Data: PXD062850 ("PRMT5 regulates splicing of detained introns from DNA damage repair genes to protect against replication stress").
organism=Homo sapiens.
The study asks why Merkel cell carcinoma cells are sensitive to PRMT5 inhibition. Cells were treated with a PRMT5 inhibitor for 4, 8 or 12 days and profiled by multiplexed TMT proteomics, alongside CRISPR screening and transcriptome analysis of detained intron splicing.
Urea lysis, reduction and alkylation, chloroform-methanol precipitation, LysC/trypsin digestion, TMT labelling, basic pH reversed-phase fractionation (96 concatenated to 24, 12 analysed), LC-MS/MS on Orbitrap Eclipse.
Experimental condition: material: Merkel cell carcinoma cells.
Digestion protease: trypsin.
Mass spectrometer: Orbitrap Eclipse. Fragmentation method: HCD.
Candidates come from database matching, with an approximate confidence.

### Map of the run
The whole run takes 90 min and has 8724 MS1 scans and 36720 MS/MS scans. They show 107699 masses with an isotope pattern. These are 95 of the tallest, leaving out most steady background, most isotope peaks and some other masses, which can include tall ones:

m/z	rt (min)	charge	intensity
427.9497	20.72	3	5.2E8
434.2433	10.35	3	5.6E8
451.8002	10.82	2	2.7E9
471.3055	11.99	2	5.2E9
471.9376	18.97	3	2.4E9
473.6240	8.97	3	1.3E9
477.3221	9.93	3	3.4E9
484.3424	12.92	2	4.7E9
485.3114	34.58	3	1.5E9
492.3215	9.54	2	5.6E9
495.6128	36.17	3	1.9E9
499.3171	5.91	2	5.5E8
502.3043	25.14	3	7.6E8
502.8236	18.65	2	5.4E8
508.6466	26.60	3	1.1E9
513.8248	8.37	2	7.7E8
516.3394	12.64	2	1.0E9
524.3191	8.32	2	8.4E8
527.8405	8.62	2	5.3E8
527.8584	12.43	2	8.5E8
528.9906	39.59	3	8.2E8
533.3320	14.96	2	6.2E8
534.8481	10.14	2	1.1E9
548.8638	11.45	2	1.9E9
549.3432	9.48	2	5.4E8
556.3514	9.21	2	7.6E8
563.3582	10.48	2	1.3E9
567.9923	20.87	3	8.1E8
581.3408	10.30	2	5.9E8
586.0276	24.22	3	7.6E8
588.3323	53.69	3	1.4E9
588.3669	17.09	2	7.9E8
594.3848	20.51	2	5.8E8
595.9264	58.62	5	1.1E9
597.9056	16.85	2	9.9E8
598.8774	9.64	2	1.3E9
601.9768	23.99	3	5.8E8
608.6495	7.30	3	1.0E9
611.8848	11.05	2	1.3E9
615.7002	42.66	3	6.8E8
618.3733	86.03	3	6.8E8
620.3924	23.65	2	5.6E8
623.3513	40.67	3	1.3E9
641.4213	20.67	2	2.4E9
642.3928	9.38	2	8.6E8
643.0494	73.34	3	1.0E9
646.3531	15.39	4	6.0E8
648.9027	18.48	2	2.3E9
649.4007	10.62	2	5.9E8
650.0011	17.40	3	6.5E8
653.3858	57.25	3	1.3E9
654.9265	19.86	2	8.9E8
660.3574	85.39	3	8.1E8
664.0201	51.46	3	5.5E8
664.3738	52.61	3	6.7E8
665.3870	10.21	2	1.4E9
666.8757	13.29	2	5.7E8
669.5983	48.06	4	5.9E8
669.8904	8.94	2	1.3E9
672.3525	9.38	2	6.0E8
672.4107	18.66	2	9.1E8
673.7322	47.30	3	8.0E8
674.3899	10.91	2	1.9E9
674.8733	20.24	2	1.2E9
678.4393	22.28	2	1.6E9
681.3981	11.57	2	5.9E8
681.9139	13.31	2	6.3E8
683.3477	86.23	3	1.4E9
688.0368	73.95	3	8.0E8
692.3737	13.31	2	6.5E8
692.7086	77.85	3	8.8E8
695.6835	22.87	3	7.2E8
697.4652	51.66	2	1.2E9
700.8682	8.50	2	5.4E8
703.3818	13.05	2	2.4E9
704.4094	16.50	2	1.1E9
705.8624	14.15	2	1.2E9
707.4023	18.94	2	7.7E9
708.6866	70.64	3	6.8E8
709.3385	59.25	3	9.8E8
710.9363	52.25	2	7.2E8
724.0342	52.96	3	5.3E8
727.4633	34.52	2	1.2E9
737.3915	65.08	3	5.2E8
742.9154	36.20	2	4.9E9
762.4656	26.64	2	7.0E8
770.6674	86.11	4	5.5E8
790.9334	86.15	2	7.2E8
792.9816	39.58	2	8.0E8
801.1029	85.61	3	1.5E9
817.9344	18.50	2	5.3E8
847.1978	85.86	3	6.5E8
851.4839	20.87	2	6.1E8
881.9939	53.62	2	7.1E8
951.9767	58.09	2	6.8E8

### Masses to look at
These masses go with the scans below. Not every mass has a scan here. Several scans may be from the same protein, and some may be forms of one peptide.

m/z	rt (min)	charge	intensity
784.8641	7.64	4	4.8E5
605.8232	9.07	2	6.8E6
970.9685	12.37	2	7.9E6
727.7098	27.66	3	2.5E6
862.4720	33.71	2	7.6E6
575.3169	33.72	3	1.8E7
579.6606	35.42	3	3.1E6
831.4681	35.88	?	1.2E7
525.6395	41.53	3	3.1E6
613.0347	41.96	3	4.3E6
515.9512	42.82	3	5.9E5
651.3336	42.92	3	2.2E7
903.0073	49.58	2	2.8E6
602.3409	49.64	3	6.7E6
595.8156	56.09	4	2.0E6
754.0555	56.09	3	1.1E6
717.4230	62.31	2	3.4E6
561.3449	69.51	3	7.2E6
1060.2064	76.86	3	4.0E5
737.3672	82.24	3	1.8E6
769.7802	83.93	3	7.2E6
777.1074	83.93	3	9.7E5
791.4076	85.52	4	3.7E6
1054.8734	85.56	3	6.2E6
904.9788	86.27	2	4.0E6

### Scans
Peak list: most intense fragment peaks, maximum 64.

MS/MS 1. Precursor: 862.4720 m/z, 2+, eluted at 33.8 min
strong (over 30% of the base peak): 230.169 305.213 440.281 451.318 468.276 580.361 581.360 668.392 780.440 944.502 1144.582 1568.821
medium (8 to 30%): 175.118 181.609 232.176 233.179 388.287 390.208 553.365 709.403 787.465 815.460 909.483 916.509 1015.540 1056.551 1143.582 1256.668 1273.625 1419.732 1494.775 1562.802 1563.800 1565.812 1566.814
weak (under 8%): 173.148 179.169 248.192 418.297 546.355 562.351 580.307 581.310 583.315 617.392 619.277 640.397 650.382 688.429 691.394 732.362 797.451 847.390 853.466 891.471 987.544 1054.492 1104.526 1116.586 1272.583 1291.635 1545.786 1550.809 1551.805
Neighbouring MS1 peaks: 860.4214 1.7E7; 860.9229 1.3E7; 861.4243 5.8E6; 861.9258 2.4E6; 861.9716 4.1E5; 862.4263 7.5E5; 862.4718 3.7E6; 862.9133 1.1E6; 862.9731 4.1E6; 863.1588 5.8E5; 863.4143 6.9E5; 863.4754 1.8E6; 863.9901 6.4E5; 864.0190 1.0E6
Putative peptide: (tmtpro)-YLSFEAEEK(tmtpro) 0.99
Source protein: Pogo transposable element with ZNF domain (POGZ, Q7Z3K3)
Fragment annotation:
tag ion: 305.213
a1: 440.281
y1: 451.318
b1: 468.276
a2: 553.365
y2-H2O: 562.351
y2: 580.361
b2: 581.360
a3: 640.397
b3-H2O: 650.382
b3: 668.392
y3-H2O: 691.394
y3: 709.403
y4: 780.440
a4: 787.465
b4-H2O: 797.451
b4: 815.460
parent-H2O(2+): 853.466
y5-H2O: 891.471
y5: 909.483
a5: 916.509
b5: 944.502
a6: 987.544
b6: 1015.540
y6: 1056.551
a7: 1116.586
y7: 1143.582
b7: 1144.582
y8: 1256.668
b8: 1273.625

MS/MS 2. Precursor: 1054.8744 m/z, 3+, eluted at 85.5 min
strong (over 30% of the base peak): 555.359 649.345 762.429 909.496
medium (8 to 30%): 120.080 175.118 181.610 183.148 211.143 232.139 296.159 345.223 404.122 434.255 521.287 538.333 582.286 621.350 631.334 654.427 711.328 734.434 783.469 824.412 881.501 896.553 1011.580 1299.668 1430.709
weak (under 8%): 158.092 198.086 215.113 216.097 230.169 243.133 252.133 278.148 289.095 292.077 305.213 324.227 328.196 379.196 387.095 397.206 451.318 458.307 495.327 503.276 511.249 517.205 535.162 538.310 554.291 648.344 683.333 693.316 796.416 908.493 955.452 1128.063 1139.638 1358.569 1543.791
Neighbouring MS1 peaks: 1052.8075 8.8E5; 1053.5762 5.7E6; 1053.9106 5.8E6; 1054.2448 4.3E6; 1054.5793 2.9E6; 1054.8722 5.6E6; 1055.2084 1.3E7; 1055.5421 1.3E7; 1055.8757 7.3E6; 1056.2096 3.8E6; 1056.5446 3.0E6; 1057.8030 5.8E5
Putative peptide: (tmtpro)-ESQIFPPTTGGAELMC(cam)QDLEVPLLGR 0.99
Source protein: Cytosolic Fe-S cluster assembly factor NUBP1 (NUBP1, P53384)
Fragment annotation:
F immonium: 120.080
y1-NH3: 158.092
y1: 175.118
PL-CO internal: 183.148
SQ-H2O internal: 198.086
PL internal: 211.143
y2-NH3: 215.113
SQ internal: 216.097
y2: 232.139
EL internal: 243.133
PPT-H2O internal: 278.148
C(cam)Q internal: 289.095
MC(cam) internal: 292.077
PPT internal: 296.159
tag ion: 305.213
PLL internal: 324.227
y3-NH3: 328.196
y3: 345.223
PPTT internal: 397.206
C(cam)QD internal: 404.122
b1: 434.255
y4: 458.307
b2-H2O: 503.276
PPTTGG internal: 511.249
C(cam)QDL internal: 517.205
b2: 521.287
MC(cam)QD internal: 535.162
y5-NH3: 538.333
y5: 555.359
a3: 621.350
b3-H2O: 631.334
b3: 649.345
y6: 654.427
a4: 734.434
b4: 762.429
y7: 783.469
a5: 881.501
y8: 896.553
b5: 909.496
y9: 1011.580
y10: 1139.638
y11: 1299.668
y12: 1430.709
y13: 1543.791

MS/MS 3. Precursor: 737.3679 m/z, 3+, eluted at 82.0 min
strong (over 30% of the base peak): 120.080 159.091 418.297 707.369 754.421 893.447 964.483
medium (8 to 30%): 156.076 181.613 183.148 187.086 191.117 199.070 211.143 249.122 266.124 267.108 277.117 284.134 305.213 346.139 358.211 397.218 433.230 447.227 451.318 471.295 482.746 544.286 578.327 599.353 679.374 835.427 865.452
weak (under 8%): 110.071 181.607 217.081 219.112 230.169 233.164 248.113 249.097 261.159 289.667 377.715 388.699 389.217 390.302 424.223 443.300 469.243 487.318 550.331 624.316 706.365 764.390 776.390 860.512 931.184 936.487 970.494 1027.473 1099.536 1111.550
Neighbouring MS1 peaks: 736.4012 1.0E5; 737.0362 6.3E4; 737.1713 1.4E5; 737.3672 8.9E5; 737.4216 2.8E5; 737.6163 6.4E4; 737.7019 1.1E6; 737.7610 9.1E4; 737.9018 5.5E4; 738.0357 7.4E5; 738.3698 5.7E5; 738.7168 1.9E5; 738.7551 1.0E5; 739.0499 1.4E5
Putative peptide: (tmtpro)-IC(cam)EWAFESEPLFLQH 0.99
Source protein: Pogo transposable element with ZNF domain (POGZ, Q7Z3K3)
Fragment annotation:
H immonium: 110.071
F immonium: 120.080
y1: 156.076
W immonium: 159.091
PL-CO internal: 183.148
AF-CO internal: 191.117
ES-H2O internal: 199.070
PL internal: 211.143
ES internal: 217.081
AF internal: 219.112
LF-CO internal: 233.164
FE-CO internal: 249.122
LF internal: 261.159
y2-H2O: 266.124
y2-NH3: 267.108
FE internal: 277.117
y2: 284.134
tag ion: 305.213
PLF internal: 358.211
y6(2+): 377.715
FLQ internal: 389.217
a1: 390.302
y3: 397.218
b1: 418.297
y7-H2O(2+): 433.230
PLFL internal: 471.295
y4: 544.286
a2: 550.331
b2: 578.327
PLFLQ internal: 599.353
a3: 679.374
b3: 707.369
y6: 754.421
y7-H2O: 865.452
b4: 893.447
a5: 936.487
b5: 964.483
y8: 970.494
y9: 1099.536
b6: 1111.550

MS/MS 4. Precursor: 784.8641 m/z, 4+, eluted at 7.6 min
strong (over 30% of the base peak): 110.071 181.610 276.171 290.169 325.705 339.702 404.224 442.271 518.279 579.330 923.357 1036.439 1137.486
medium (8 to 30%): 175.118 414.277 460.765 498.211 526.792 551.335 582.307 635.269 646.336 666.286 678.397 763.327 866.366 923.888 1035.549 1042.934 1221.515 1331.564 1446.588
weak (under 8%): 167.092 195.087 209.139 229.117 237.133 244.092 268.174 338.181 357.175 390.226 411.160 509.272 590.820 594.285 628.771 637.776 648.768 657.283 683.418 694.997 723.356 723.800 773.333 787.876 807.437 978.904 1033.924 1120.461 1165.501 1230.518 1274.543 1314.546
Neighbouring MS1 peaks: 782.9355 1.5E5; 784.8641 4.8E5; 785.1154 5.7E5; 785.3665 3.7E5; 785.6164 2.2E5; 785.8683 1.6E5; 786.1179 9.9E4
Putative peptide: (tmtpro)-HHVELDQQNGEVDGHTIC(cam)QHC(cam)YR 0.99
Source protein: Pogo transposable element with ZNF domain (POGZ, Q7Z3K3)
Fragment annotation:
H immonium: 110.071
GH-CO internal: 167.092
y1: 175.118
GH internal: 195.087
HV-CO internal: 209.139
VE internal: 229.117
HV internal: 237.133
DQ internal: 244.092
b2(2+): 290.169
y2: 338.181
b3(2+): 339.702
LDQ internal: 357.175
b4(2+): 404.224
DGHT internal: 411.160
a1: 414.277
b1: 442.271
b5(2+): 460.765
y3: 498.211
b6-H2O(2+): 509.272
b6(2+): 518.279
a2: 551.335
b2: 579.330
b7(2+): 582.307
y9-H2O(2+): 628.771
y4: 635.269
y9(2+): 637.776
b8(2+): 646.336
y10-H2O(2+): 657.283
y10(2+): 666.286
b3: 678.397
b10-NH3(2+): 723.356
y11(2+): 723.800
y5: 763.327
y12(2+): 773.333
b11-NH3(2+): 787.876
b4: 807.437
y14(2+): 866.366
y6: 923.357
y16-NH3(2+): 978.904
b6: 1035.549
y7: 1036.439
y17-NH3(2+): 1042.934
y8-NH3: 1120.461
y8: 1137.486
y19(2+): 1165.501
y20-NH3(2+): 1221.515
y9: 1274.543
y10-NH3: 1314.546
y10: 1331.564
y11: 1446.588

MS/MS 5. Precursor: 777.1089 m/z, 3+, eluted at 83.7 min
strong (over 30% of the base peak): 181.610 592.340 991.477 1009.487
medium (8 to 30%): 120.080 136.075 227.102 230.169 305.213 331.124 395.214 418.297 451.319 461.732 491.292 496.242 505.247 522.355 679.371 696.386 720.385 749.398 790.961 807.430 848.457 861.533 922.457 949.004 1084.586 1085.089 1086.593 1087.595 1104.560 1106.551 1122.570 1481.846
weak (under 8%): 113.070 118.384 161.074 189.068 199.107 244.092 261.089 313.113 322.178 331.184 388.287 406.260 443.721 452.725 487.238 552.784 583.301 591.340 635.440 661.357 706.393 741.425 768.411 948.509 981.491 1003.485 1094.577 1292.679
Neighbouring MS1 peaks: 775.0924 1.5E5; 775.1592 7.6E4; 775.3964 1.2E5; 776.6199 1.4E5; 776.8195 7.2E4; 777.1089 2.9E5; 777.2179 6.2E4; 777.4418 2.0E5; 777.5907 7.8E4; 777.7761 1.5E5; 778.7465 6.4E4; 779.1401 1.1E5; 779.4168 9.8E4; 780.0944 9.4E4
Putative peptide: no confident match

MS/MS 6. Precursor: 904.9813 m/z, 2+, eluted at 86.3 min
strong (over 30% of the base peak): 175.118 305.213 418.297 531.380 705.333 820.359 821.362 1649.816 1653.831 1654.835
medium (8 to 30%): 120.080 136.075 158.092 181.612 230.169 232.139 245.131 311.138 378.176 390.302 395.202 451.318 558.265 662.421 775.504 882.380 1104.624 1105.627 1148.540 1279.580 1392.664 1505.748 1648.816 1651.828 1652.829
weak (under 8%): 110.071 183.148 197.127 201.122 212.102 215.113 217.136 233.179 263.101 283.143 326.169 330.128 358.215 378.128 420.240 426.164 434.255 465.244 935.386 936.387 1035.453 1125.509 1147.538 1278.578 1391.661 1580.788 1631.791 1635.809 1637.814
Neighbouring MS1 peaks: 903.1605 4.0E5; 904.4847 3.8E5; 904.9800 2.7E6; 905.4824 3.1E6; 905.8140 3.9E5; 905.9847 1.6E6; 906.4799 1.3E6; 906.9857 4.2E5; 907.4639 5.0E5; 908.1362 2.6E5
Putative peptide: (tmtpro)-LIMLVDDFYYGR 0.99
Source protein: Pogo transposable element with ZNF domain (POGZ, Q7Z3K3)
Fragment annotation:
F immonium: 120.080
Y immonium: 136.075
y1-NH3: 158.092
y1: 175.118
y2-NH3: 215.113
IM-CO internal: 217.136
y2: 232.139
IM internal: 245.131
DF internal: 263.101
FY-CO internal: 283.143
tag ion: 305.213
FY internal: 311.138
VDD internal: 330.128
IML internal: 358.215
DDF internal: 378.128
y3-NH3: 378.176
a1: 390.302
y3: 395.202
b1: 418.297
DFY internal: 426.164
b2: 531.380
y4: 558.265
b3: 662.421
y5: 705.333
b4: 775.504
y6: 820.359
y6 iso1: 821.362
y7: 935.386
y7 iso1: 936.387
b7: 1104.624
b7 iso1: 1105.627
y9: 1147.538
y10: 1278.578
y11: 1391.661

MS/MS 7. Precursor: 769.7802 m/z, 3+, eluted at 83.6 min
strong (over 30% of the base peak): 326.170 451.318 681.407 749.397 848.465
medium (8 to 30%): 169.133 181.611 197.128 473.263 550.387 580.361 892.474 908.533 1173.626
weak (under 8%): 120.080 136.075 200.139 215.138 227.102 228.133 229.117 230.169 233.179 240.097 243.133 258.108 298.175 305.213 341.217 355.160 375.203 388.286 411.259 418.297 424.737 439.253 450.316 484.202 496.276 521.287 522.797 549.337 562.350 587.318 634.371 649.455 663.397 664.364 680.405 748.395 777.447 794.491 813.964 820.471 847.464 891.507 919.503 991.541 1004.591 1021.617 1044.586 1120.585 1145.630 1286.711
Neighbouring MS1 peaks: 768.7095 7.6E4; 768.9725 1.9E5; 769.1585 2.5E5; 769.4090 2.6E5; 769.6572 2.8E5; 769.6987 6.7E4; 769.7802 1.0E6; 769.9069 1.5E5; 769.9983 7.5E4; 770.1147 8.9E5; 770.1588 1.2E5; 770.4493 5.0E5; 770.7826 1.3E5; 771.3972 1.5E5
Putative peptide: (tmtpro)-SELDVPVEILNITEK(tmtpro) 0.99
Source protein: Protein strawberry notch homolog 1 (SBNO1, A3KN83)
Fragment annotation:
VP-CO internal: 169.133
VP internal: 197.128
LN-CO internal: 200.139
IT internal: 215.138
LN internal: 228.133
LD internal: 229.117
EL internal: 243.133
tag ion: 305.213
PVE internal: 326.170
ILN internal: 341.217
PVEI internal: 439.253
y1: 451.318
b2: 521.287
y2-H2O: 562.350
y2: 580.361
b3: 634.371
y3-H2O: 663.397
y3: 681.407
b4: 749.397
y4: 794.491
a5: 820.471
b5: 848.465
y5-NH3: 891.507
y5: 908.533
y6-NH3: 1004.591
y6: 1021.617
b7: 1044.586
a8: 1145.630
b8: 1173.626
b9: 1286.711

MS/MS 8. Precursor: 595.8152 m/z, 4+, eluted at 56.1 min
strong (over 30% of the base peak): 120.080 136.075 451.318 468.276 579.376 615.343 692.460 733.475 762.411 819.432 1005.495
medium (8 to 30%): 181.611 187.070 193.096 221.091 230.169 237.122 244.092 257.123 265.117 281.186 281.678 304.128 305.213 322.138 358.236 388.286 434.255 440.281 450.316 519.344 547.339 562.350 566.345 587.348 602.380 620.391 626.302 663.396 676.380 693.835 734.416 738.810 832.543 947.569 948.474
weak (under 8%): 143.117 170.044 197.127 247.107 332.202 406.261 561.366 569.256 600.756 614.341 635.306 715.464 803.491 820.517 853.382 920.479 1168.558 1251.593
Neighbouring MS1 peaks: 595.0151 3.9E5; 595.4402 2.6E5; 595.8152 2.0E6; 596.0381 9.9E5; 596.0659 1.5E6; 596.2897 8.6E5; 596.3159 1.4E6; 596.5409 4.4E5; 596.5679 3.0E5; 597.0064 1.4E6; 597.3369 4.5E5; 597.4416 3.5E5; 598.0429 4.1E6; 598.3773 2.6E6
Putative peptide: (tmtpro)-YFFGEGYTYGAQLQK(tmtpro) 0.99
Source protein: RNA demethylase ALKBH5 (ALKBH5, Q6P6C2)
Fragment annotation:
F immonium: 120.080
Y immonium: 136.075
GE internal: 187.070
GY-CO internal: 193.096
GY internal: 221.091
YT-CO internal: 237.122
GEG internal: 244.092
YT-H2O internal: 247.107
GAQ internal: 257.123
YT internal: 265.117
y2-NH3(2+): 281.678
GYT-H2O internal: 304.128
tag ion: 305.213
GYT internal: 322.138
a1: 440.281
y1: 451.318
b1: 468.276
y2-H2O: 561.366
y2-NH3: 562.350
y2: 579.376
a2: 587.348
b2: 615.343
y3: 692.460
a3: 734.416
b3: 762.411
y4-NH3: 803.491
b4: 819.432
y4: 820.517
a5: 920.479
b5: 948.474
b6: 1005.495
b7: 1168.558
b8-H2O: 1251.593

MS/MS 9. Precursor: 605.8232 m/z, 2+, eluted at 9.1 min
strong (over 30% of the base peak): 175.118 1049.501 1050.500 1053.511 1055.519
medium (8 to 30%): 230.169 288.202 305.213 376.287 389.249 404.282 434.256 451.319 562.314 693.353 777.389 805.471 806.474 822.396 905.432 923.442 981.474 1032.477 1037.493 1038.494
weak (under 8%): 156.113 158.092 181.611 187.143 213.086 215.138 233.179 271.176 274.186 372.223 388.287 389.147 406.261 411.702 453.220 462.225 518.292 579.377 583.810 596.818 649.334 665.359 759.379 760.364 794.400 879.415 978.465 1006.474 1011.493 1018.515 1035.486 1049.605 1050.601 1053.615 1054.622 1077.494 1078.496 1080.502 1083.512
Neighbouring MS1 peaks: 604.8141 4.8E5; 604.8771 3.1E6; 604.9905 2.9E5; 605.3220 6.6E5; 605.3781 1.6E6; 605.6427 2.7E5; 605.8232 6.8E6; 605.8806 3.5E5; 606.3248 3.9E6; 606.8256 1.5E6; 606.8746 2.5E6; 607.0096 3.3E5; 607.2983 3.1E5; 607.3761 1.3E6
Putative peptide: (tmtpro)-EQMETIR 0.99
Source protein: Probable ATP-dependent RNA helicase DDX41 (DDX41, Q9UJV9)
Fragment annotation:
y1-NH3: 158.092
y1: 175.118
y2-NH3: 271.176
y2: 288.202
tag ion: 305.213
y3-NH3: 372.223
QME internal: 389.147
y3: 389.249
a1: 406.261
b1: 434.256
y4: 518.292
b2: 562.314
parent-H2O(2+): 596.818
y5: 649.334
a3: 665.359
b3: 693.353
y6-H2O: 759.379
y6-NH3: 760.364
y6: 777.389
a4: 794.400
b4: 822.396
b5-H2O: 905.432
b5: 923.442
b6-H2O: 1018.515

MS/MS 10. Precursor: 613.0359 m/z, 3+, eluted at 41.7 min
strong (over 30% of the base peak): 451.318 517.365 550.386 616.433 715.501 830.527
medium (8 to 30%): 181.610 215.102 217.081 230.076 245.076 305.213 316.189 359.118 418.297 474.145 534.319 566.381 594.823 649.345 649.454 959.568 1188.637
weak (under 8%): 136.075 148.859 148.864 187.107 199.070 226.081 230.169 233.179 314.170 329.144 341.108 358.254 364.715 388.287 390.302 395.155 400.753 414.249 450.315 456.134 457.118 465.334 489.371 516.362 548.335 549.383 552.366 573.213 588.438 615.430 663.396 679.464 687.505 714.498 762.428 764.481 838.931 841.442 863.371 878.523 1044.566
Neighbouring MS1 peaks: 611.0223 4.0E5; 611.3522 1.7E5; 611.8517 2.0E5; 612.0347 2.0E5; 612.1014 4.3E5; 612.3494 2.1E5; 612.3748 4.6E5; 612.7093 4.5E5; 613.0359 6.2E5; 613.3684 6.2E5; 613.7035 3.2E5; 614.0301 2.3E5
Putative peptide: (tmtpro)-LVVVDENDVVK(tmtpro) 0.99
Source protein: 5'-AMP-activated protein kinase subunit gamma-1 (PRKAG1, P54619)
Fragment annotation:
VD-CO internal: 187.107
VD internal: 215.102
DE-CO internal: 217.081
ND internal: 230.076
DE internal: 245.076
tag ion: 305.213
VVD internal: 314.170
NDV internal: 329.144
DEN-H2O internal: 341.108
DEN internal: 359.118
a1: 390.302
b1: 418.297
y1: 451.318
DEND internal: 474.145
a2: 489.371
b2: 517.365
y2: 550.386
a3: 588.438
b3: 616.433
y3: 649.454
a4: 687.505
b4: 715.501
y4: 764.481
b5: 830.527
y5: 878.523
b6: 959.568
b8: 1188.637

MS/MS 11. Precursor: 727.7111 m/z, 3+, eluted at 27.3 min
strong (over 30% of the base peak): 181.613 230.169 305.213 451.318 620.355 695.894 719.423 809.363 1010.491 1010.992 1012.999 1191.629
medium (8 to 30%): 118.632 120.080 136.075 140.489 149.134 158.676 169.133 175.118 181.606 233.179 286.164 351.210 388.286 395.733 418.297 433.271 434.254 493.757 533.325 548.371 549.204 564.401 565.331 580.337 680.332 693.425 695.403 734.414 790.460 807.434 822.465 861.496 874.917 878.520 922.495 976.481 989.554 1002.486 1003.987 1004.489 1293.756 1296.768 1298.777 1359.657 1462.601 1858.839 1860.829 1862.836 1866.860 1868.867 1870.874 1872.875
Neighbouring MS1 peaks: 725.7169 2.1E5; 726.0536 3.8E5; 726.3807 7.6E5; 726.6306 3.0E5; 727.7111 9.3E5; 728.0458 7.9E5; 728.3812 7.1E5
Putative peptide: (tmtpro)-QFLEC(cam)AQNQGDIK(tmtpro) and a sodium ion in place of a proton (+21.982 Da), position not fixed by the fragments 0.90
Source protein: Coiled-coil-helix-coiled-coil-helix domain-containing protein 2 (CHCHD2, Q9Y6H1) (or a close relative)
Fragment annotation:
F immonium: 120.080
tag ion: 305.213
y3(2+): 351.210
b1: 433.271
y1: 451.318
y2: 564.401
b2: 580.337
y9(2+): 680.332
b3: 693.425
b4: 822.465
y9: 1359.657

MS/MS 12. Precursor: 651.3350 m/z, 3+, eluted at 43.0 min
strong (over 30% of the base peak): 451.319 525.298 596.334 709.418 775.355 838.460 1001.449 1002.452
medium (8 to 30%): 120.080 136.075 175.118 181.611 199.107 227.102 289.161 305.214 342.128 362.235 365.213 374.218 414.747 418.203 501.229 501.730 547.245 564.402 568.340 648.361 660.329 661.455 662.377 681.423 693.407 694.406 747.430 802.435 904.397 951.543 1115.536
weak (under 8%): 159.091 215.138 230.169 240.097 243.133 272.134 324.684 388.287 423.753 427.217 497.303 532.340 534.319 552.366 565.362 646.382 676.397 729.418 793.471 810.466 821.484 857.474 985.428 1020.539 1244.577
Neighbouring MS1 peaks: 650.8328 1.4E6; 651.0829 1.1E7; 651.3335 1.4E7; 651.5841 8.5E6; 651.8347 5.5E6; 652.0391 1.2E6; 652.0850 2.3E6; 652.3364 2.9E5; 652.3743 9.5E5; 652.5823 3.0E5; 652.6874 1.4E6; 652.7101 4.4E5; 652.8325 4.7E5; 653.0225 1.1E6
Putative peptide: (tmtpro)-GYAIELPEDIEENR 0.99
Source protein: Tudor and KH domain-containing protein (TDRKH, Q9Y2W6)
Fragment annotation:
Y immonium: 136.075
y1: 175.118
PE-CO internal: 199.107
IE-CO internal: 215.138
PE internal: 227.102
IE internal: 243.133
y2-NH3: 272.134
y2: 289.161
tag ion: 305.214
PED internal: 342.128
b1: 362.235
y3: 418.203
a2: 497.303
y8(2+): 501.229
y8(2+) iso1: 501.730
b2: 525.298
y4: 547.245
a3: 568.340
b3: 596.334
y5: 660.329
a4: 681.423
b4: 709.418
y6: 775.355
a5: 810.466
b5: 838.460
y7: 904.397
b6: 951.543
y8: 1001.449

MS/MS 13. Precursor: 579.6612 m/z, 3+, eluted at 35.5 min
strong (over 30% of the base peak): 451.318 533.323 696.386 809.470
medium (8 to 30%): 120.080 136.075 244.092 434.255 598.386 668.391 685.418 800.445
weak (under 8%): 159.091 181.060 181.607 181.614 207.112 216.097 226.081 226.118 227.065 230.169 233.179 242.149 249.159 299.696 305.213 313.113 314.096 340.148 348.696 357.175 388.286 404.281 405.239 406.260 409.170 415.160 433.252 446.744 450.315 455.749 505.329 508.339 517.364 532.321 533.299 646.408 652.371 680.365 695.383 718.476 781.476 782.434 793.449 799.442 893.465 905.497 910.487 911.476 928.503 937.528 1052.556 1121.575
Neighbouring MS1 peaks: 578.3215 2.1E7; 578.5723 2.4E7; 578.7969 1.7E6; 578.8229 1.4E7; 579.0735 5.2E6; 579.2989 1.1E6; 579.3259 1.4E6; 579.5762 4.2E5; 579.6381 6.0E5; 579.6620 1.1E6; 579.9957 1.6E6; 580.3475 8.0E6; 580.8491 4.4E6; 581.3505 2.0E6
Putative peptide: (tmtpro)-EVYLQDSFK(tmtpro) 0.99
Source protein: 5'-AMP-activated protein kinase subunit gamma-1 (PRKAG1, P54619)
Fragment annotation:
F immonium: 120.080
Y immonium: 136.075
QD-CO internal: 216.097
LQ internal: 242.149
QD internal: 244.092
y2(2+): 299.696
tag ion: 305.213
LQD internal: 357.175
a1: 406.260
b1: 434.255
y1: 451.318
y5-H2O(2+): 455.749
a2: 505.329
b2: 533.323
y2: 598.386
a3: 668.391
y3: 685.418
b3: 696.386
a4: 781.476
y4-H2O: 782.434
y4: 800.445
b4: 809.470
y5-H2O: 910.487
y5-NH3: 911.476
y5: 928.503
b5: 937.528
b6: 1052.556
b7-H2O: 1121.575

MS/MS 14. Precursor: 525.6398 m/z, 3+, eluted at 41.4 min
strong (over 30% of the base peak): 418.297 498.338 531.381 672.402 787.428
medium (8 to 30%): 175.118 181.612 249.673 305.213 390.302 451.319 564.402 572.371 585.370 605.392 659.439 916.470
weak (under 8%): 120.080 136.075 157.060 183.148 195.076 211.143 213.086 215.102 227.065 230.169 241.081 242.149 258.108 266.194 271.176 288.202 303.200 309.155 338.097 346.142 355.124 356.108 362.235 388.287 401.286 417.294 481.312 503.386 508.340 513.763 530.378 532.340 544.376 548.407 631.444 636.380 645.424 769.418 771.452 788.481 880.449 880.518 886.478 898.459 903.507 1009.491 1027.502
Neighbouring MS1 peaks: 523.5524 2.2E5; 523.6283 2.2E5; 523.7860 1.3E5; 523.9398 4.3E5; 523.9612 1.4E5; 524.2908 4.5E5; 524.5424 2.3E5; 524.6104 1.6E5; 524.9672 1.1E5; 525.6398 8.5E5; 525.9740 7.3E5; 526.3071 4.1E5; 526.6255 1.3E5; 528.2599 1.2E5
Putative peptide: (tmtpro)-LLQEDSSPLLR 0.99
Source protein: Probable ATP-dependent RNA helicase DDX41 (DDX41, Q9UJV9)
Fragment annotation:
y1: 175.118
PL-CO internal: 183.148
PL internal: 211.143
LQ internal: 242.149
y4(2+): 249.673
QE internal: 258.108
y2-NH3: 271.176
y2: 288.202
tag ion: 305.213
a1: 390.302
y3: 401.286
b1: 418.297
y4-NH3: 481.312
y4: 498.338
a2: 503.386
y9-H2O(2+): 513.763
b2: 531.381
y5: 585.370
a3: 631.444
b3: 659.439
y6: 672.402
y7-H2O: 769.418
b4-NH3: 771.452
y7: 787.428
b4: 788.481
b5-NH3: 886.478
y8-H2O: 898.459
b5: 903.507
y8: 916.470
y9-NH3: 1027.502

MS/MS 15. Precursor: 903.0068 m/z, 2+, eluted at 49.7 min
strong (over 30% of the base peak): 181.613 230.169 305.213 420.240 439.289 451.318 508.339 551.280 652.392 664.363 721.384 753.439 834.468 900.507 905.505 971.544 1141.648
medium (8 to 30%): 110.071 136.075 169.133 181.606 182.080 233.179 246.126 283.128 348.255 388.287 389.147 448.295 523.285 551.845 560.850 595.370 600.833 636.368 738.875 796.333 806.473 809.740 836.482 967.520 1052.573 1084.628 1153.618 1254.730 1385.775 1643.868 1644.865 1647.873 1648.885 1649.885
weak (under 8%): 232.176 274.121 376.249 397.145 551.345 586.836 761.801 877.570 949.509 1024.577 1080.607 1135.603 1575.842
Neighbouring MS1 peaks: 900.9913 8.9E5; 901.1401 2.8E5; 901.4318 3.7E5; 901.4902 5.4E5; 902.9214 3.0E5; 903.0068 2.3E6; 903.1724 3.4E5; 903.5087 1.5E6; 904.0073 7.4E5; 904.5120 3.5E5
Putative peptide: (tmtpro)-DMIGIAFTGSGK(tmtpro) 0.99
Source protein: Probable ATP-dependent RNA helicase DDX41 (DDX41, Q9UJV9)
Fragment annotation:
tag ion: 305.213
b1: 420.240
y1: 451.318
y2: 508.339
a2: 523.285
b2: 551.280
y3: 595.370
a3: 636.368
y4: 652.392
b3: 664.363
b4: 721.384
y5: 753.439
a5: 806.473
b5: 834.468
y6: 900.507
b6: 905.505
y7: 971.544
a7: 1024.577
b7: 1052.573
y8: 1084.628
b8-H2O: 1135.603
y9: 1141.648
b8: 1153.618
y10: 1254.730
y11: 1385.775

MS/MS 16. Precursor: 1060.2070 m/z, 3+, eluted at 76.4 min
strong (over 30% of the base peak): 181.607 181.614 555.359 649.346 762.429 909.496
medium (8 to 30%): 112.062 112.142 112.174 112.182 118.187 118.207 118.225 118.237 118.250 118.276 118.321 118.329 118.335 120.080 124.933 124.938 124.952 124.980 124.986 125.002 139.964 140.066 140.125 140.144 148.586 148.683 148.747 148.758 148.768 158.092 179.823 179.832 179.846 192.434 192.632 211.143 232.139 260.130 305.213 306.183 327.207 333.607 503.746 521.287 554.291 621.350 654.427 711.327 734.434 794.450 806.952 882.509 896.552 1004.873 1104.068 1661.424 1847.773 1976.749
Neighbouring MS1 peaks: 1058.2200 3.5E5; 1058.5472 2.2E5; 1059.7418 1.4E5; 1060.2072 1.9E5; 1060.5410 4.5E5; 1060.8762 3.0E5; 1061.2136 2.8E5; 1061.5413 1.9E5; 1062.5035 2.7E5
Compared with scan 2, the neutral mass is about 16.00 Da heavier. Shared peaks include that scan's b2, b3, b4, b5, y2, y5, y6 and y8.
Putative peptide: (tmtpro)-ESQIFPPTTGGAELM(ox)C(cam)QDLEVPLLGR 0.90
Source protein: Cytosolic Fe-S cluster assembly factor NUBP1 (NUBP1, P53384)
Fragment annotation:
F immonium: 120.080
y1-NH3: 158.092
y2: 232.139
tag ion: 305.213
b2: 521.287
y5: 555.359
a3: 621.350
b3: 649.346
y6: 654.427
a4: 734.434
b4: 762.429
y8: 896.552
b5: 909.496

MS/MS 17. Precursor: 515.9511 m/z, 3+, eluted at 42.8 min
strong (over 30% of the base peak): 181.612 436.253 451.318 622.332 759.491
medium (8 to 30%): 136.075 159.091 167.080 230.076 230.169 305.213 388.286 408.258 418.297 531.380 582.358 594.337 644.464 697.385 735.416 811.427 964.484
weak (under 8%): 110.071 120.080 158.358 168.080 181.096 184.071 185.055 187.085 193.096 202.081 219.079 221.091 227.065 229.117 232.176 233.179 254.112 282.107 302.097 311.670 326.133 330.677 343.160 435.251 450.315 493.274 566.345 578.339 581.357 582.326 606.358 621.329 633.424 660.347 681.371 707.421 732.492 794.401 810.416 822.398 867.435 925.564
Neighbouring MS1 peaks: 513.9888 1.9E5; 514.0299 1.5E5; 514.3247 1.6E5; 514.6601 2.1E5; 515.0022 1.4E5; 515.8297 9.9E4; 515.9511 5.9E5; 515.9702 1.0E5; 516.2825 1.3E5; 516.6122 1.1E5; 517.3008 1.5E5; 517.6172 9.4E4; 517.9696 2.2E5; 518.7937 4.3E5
Putative peptide: (tmtpro)-MWINDMK(tmtpro) 0.99
Source protein: Protein strawberry notch homolog 1 (SBNO1, A3KN83)
Fragment annotation:
W immonium: 159.091
ND-CO internal: 202.081
ND internal: 230.076
tag ion: 305.213
IND internal: 343.160
a1: 408.258
b1: 436.253
y1: 451.318
y2: 582.358
a2: 594.337
b2: 622.332
y3: 697.385
a3: 707.421
b3: 735.416
y4-NH3: 794.401
y4: 811.427
b5: 964.484

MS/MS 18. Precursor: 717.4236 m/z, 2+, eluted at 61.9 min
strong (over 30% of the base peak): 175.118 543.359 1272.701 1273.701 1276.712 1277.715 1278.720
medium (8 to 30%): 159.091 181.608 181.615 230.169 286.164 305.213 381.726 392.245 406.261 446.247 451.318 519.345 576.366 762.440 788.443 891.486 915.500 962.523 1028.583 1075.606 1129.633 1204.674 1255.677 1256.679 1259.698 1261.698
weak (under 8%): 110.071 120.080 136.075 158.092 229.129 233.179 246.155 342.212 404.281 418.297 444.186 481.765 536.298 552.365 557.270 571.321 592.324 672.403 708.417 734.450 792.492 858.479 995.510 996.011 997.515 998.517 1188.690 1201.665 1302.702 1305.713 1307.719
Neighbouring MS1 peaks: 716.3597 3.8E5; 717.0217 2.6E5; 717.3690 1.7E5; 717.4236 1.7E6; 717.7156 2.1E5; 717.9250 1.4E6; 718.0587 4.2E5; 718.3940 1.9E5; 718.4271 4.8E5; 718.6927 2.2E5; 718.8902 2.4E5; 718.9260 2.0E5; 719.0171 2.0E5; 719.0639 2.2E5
Putative peptide: (tmtpro)-TLGWEALLAR 0.99
Source protein: Serine/threonine-protein kinase N1 (PKN1, Q16512)
Fragment annotation:
y1-NH3: 158.092
W immonium: 159.091
y1: 175.118
y2-NH3: 229.129
y2: 246.155
tag ion: 305.213
y3-NH3: 342.212
b1: 406.261
GWEA internal: 444.186
b2: 519.345
y5: 543.359
b3: 576.366
y6: 672.403
parent-H2O(2+): 708.417
a4: 734.450
b4: 762.440
y7: 858.479
b5: 891.486
y8: 915.500
b6: 962.523
y9: 1028.583
b7: 1075.606
b8: 1188.690

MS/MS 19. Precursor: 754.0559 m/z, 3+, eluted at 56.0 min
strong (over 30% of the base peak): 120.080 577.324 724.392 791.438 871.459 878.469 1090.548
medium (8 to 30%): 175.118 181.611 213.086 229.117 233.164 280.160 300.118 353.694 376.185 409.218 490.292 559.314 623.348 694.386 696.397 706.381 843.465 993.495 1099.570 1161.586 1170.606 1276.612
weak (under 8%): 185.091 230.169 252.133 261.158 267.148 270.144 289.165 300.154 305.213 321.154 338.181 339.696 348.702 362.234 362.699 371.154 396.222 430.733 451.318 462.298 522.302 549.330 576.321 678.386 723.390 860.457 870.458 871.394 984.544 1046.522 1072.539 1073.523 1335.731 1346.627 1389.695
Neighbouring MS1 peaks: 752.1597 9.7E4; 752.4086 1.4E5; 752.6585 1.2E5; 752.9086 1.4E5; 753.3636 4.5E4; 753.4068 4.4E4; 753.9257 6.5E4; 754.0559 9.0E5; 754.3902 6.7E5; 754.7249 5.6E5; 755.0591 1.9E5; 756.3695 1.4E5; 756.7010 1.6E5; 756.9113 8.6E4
Putative peptide: (tmtpro)-GQSFFIDAPDSPATLAYR 0.99
Source protein: Cytosolic Fe-S cluster assembly factor NUBP1 (NUBP1, P53384)
Fragment annotation:
F immonium: 120.080
y1: 175.118
SP internal: 185.091
PD internal: 213.086
ID internal: 229.117
FI-CO internal: 233.164
PAT-H2O internal: 252.133
FI internal: 261.158
PAT internal: 270.144
PDS internal: 300.118
IDA internal: 300.154
tag ion: 305.213
y2-NH3: 321.154
y2: 338.181
b1: 362.234
APDS internal: 371.154
FID internal: 376.185
y7(2+): 396.222
y3: 409.218
y8-H2O(2+): 430.733
a2: 462.298
b2: 490.292
y4: 522.302
a3: 549.330
b3-H2O: 559.314
b3: 577.324
y5: 623.348
y6: 694.386
a4: 696.397
b4-H2O: 706.381
b4: 724.392
y7: 791.438
a5: 843.465
y8-H2O: 860.457
b5: 871.459
y8: 878.469
b6: 984.544
y9: 993.495
y10-H2O: 1072.539
y10-NH3: 1073.523
y10: 1090.548
b7: 1099.570
y11: 1161.586
b8: 1170.606
y12: 1276.612
y13: 1389.695

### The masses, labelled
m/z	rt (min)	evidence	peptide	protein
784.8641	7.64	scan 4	(tmtpro)-HHVELDQQNGEVDGHTIC(cam)QHC(cam)YR	POGZ
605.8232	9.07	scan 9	(tmtpro)-EQMETIR	DDX41
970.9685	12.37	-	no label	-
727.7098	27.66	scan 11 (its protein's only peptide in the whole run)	(tmtpro)-QFLEC(cam)AQNQGDIK(tmtpro) with a sodium ion in place of a proton (+21.982 Da) (unlocalised)	CHCHD2 (or a close relative) (rests on one peptide)
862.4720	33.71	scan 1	(tmtpro)-YLSFEAEEK(tmtpro)	POGZ
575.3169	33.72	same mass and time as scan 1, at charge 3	(tmtpro)-YLSFEAEEK(tmtpro)	POGZ
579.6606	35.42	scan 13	(tmtpro)-EVYLQDSFK(tmtpro)	PRKAG1
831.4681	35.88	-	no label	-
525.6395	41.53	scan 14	(tmtpro)-LLQEDSSPLLR	DDX41
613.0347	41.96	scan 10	(tmtpro)-LVVVDENDVVK(tmtpro)	PRKAG1
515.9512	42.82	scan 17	(tmtpro)-MWINDMK(tmtpro)	SBNO1
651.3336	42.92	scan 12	(tmtpro)-GYAIELPEDIEENR	TDRKH
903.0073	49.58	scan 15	(tmtpro)-DMIGIAFTGSGK(tmtpro)	DDX41
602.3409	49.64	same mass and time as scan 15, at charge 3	(tmtpro)-DMIGIAFTGSGK(tmtpro)	DDX41
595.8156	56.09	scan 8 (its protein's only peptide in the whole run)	(tmtpro)-YFFGEGYTYGAQLQK(tmtpro)	ALKBH5 (rests on one peptide)
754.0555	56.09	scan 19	(tmtpro)-GQSFFIDAPDSPATLAYR	NUBP1
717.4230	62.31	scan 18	(tmtpro)-TLGWEALLAR	PKN1
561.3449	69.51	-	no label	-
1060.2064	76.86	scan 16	(tmtpro)-ESQIFPPTTGGAELM(ox)C(cam)QDLEVPLLGR	NUBP1
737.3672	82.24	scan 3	(tmtpro)-IC(cam)EWAFESEPLFLQH	POGZ
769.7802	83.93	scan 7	(tmtpro)-SELDVPVEILNITEK(tmtpro)	SBNO1
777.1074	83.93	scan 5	no label	-
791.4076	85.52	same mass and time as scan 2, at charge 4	(tmtpro)-ESQIFPPTTGGAELMC(cam)QDLEVPLLGR	NUBP1
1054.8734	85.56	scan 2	(tmtpro)-ESQIFPPTTGGAELMC(cam)QDLEVPLLGR	NUBP1
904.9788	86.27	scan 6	(tmtpro)-LIMLVDDFYYGR	POGZ

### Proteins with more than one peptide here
- Scans 1, 3, 4 and 6: 4 peptides of Pogo transposable element with ZNF domain (POGZ, Q7Z3K3). These scans cover residues 465-476, 515-537, 564-578 and 1022-1030 of its 1410 residues.
- Scans 2, 16 and 19: 2 peptides of Cytosolic Fe-S cluster assembly factor NUBP1 (NUBP1, P53384). These scans cover residues 241-266 and 280-297 of its 320 residues.
- Scans 7 and 17: 2 peptides of Protein strawberry notch homolog 1 (SBNO1, A3KN83). These scans cover residues 203-209 and 911-925 of its 1393 residues.
- Scans 9, 14 and 15: 3 peptides of Probable ATP-dependent RNA helicase DDX41 (DDX41, Q9UJV9). These scans cover residues 220-231, 283-293 and 305-311 of its 622 residues.
- Scans 10 and 13: 2 peptides of 5'-AMP-activated protein kinase subunit gamma-1 (PRKAG1, P54619). These scans cover residues 119-127 and 300-310 of its 331 residues.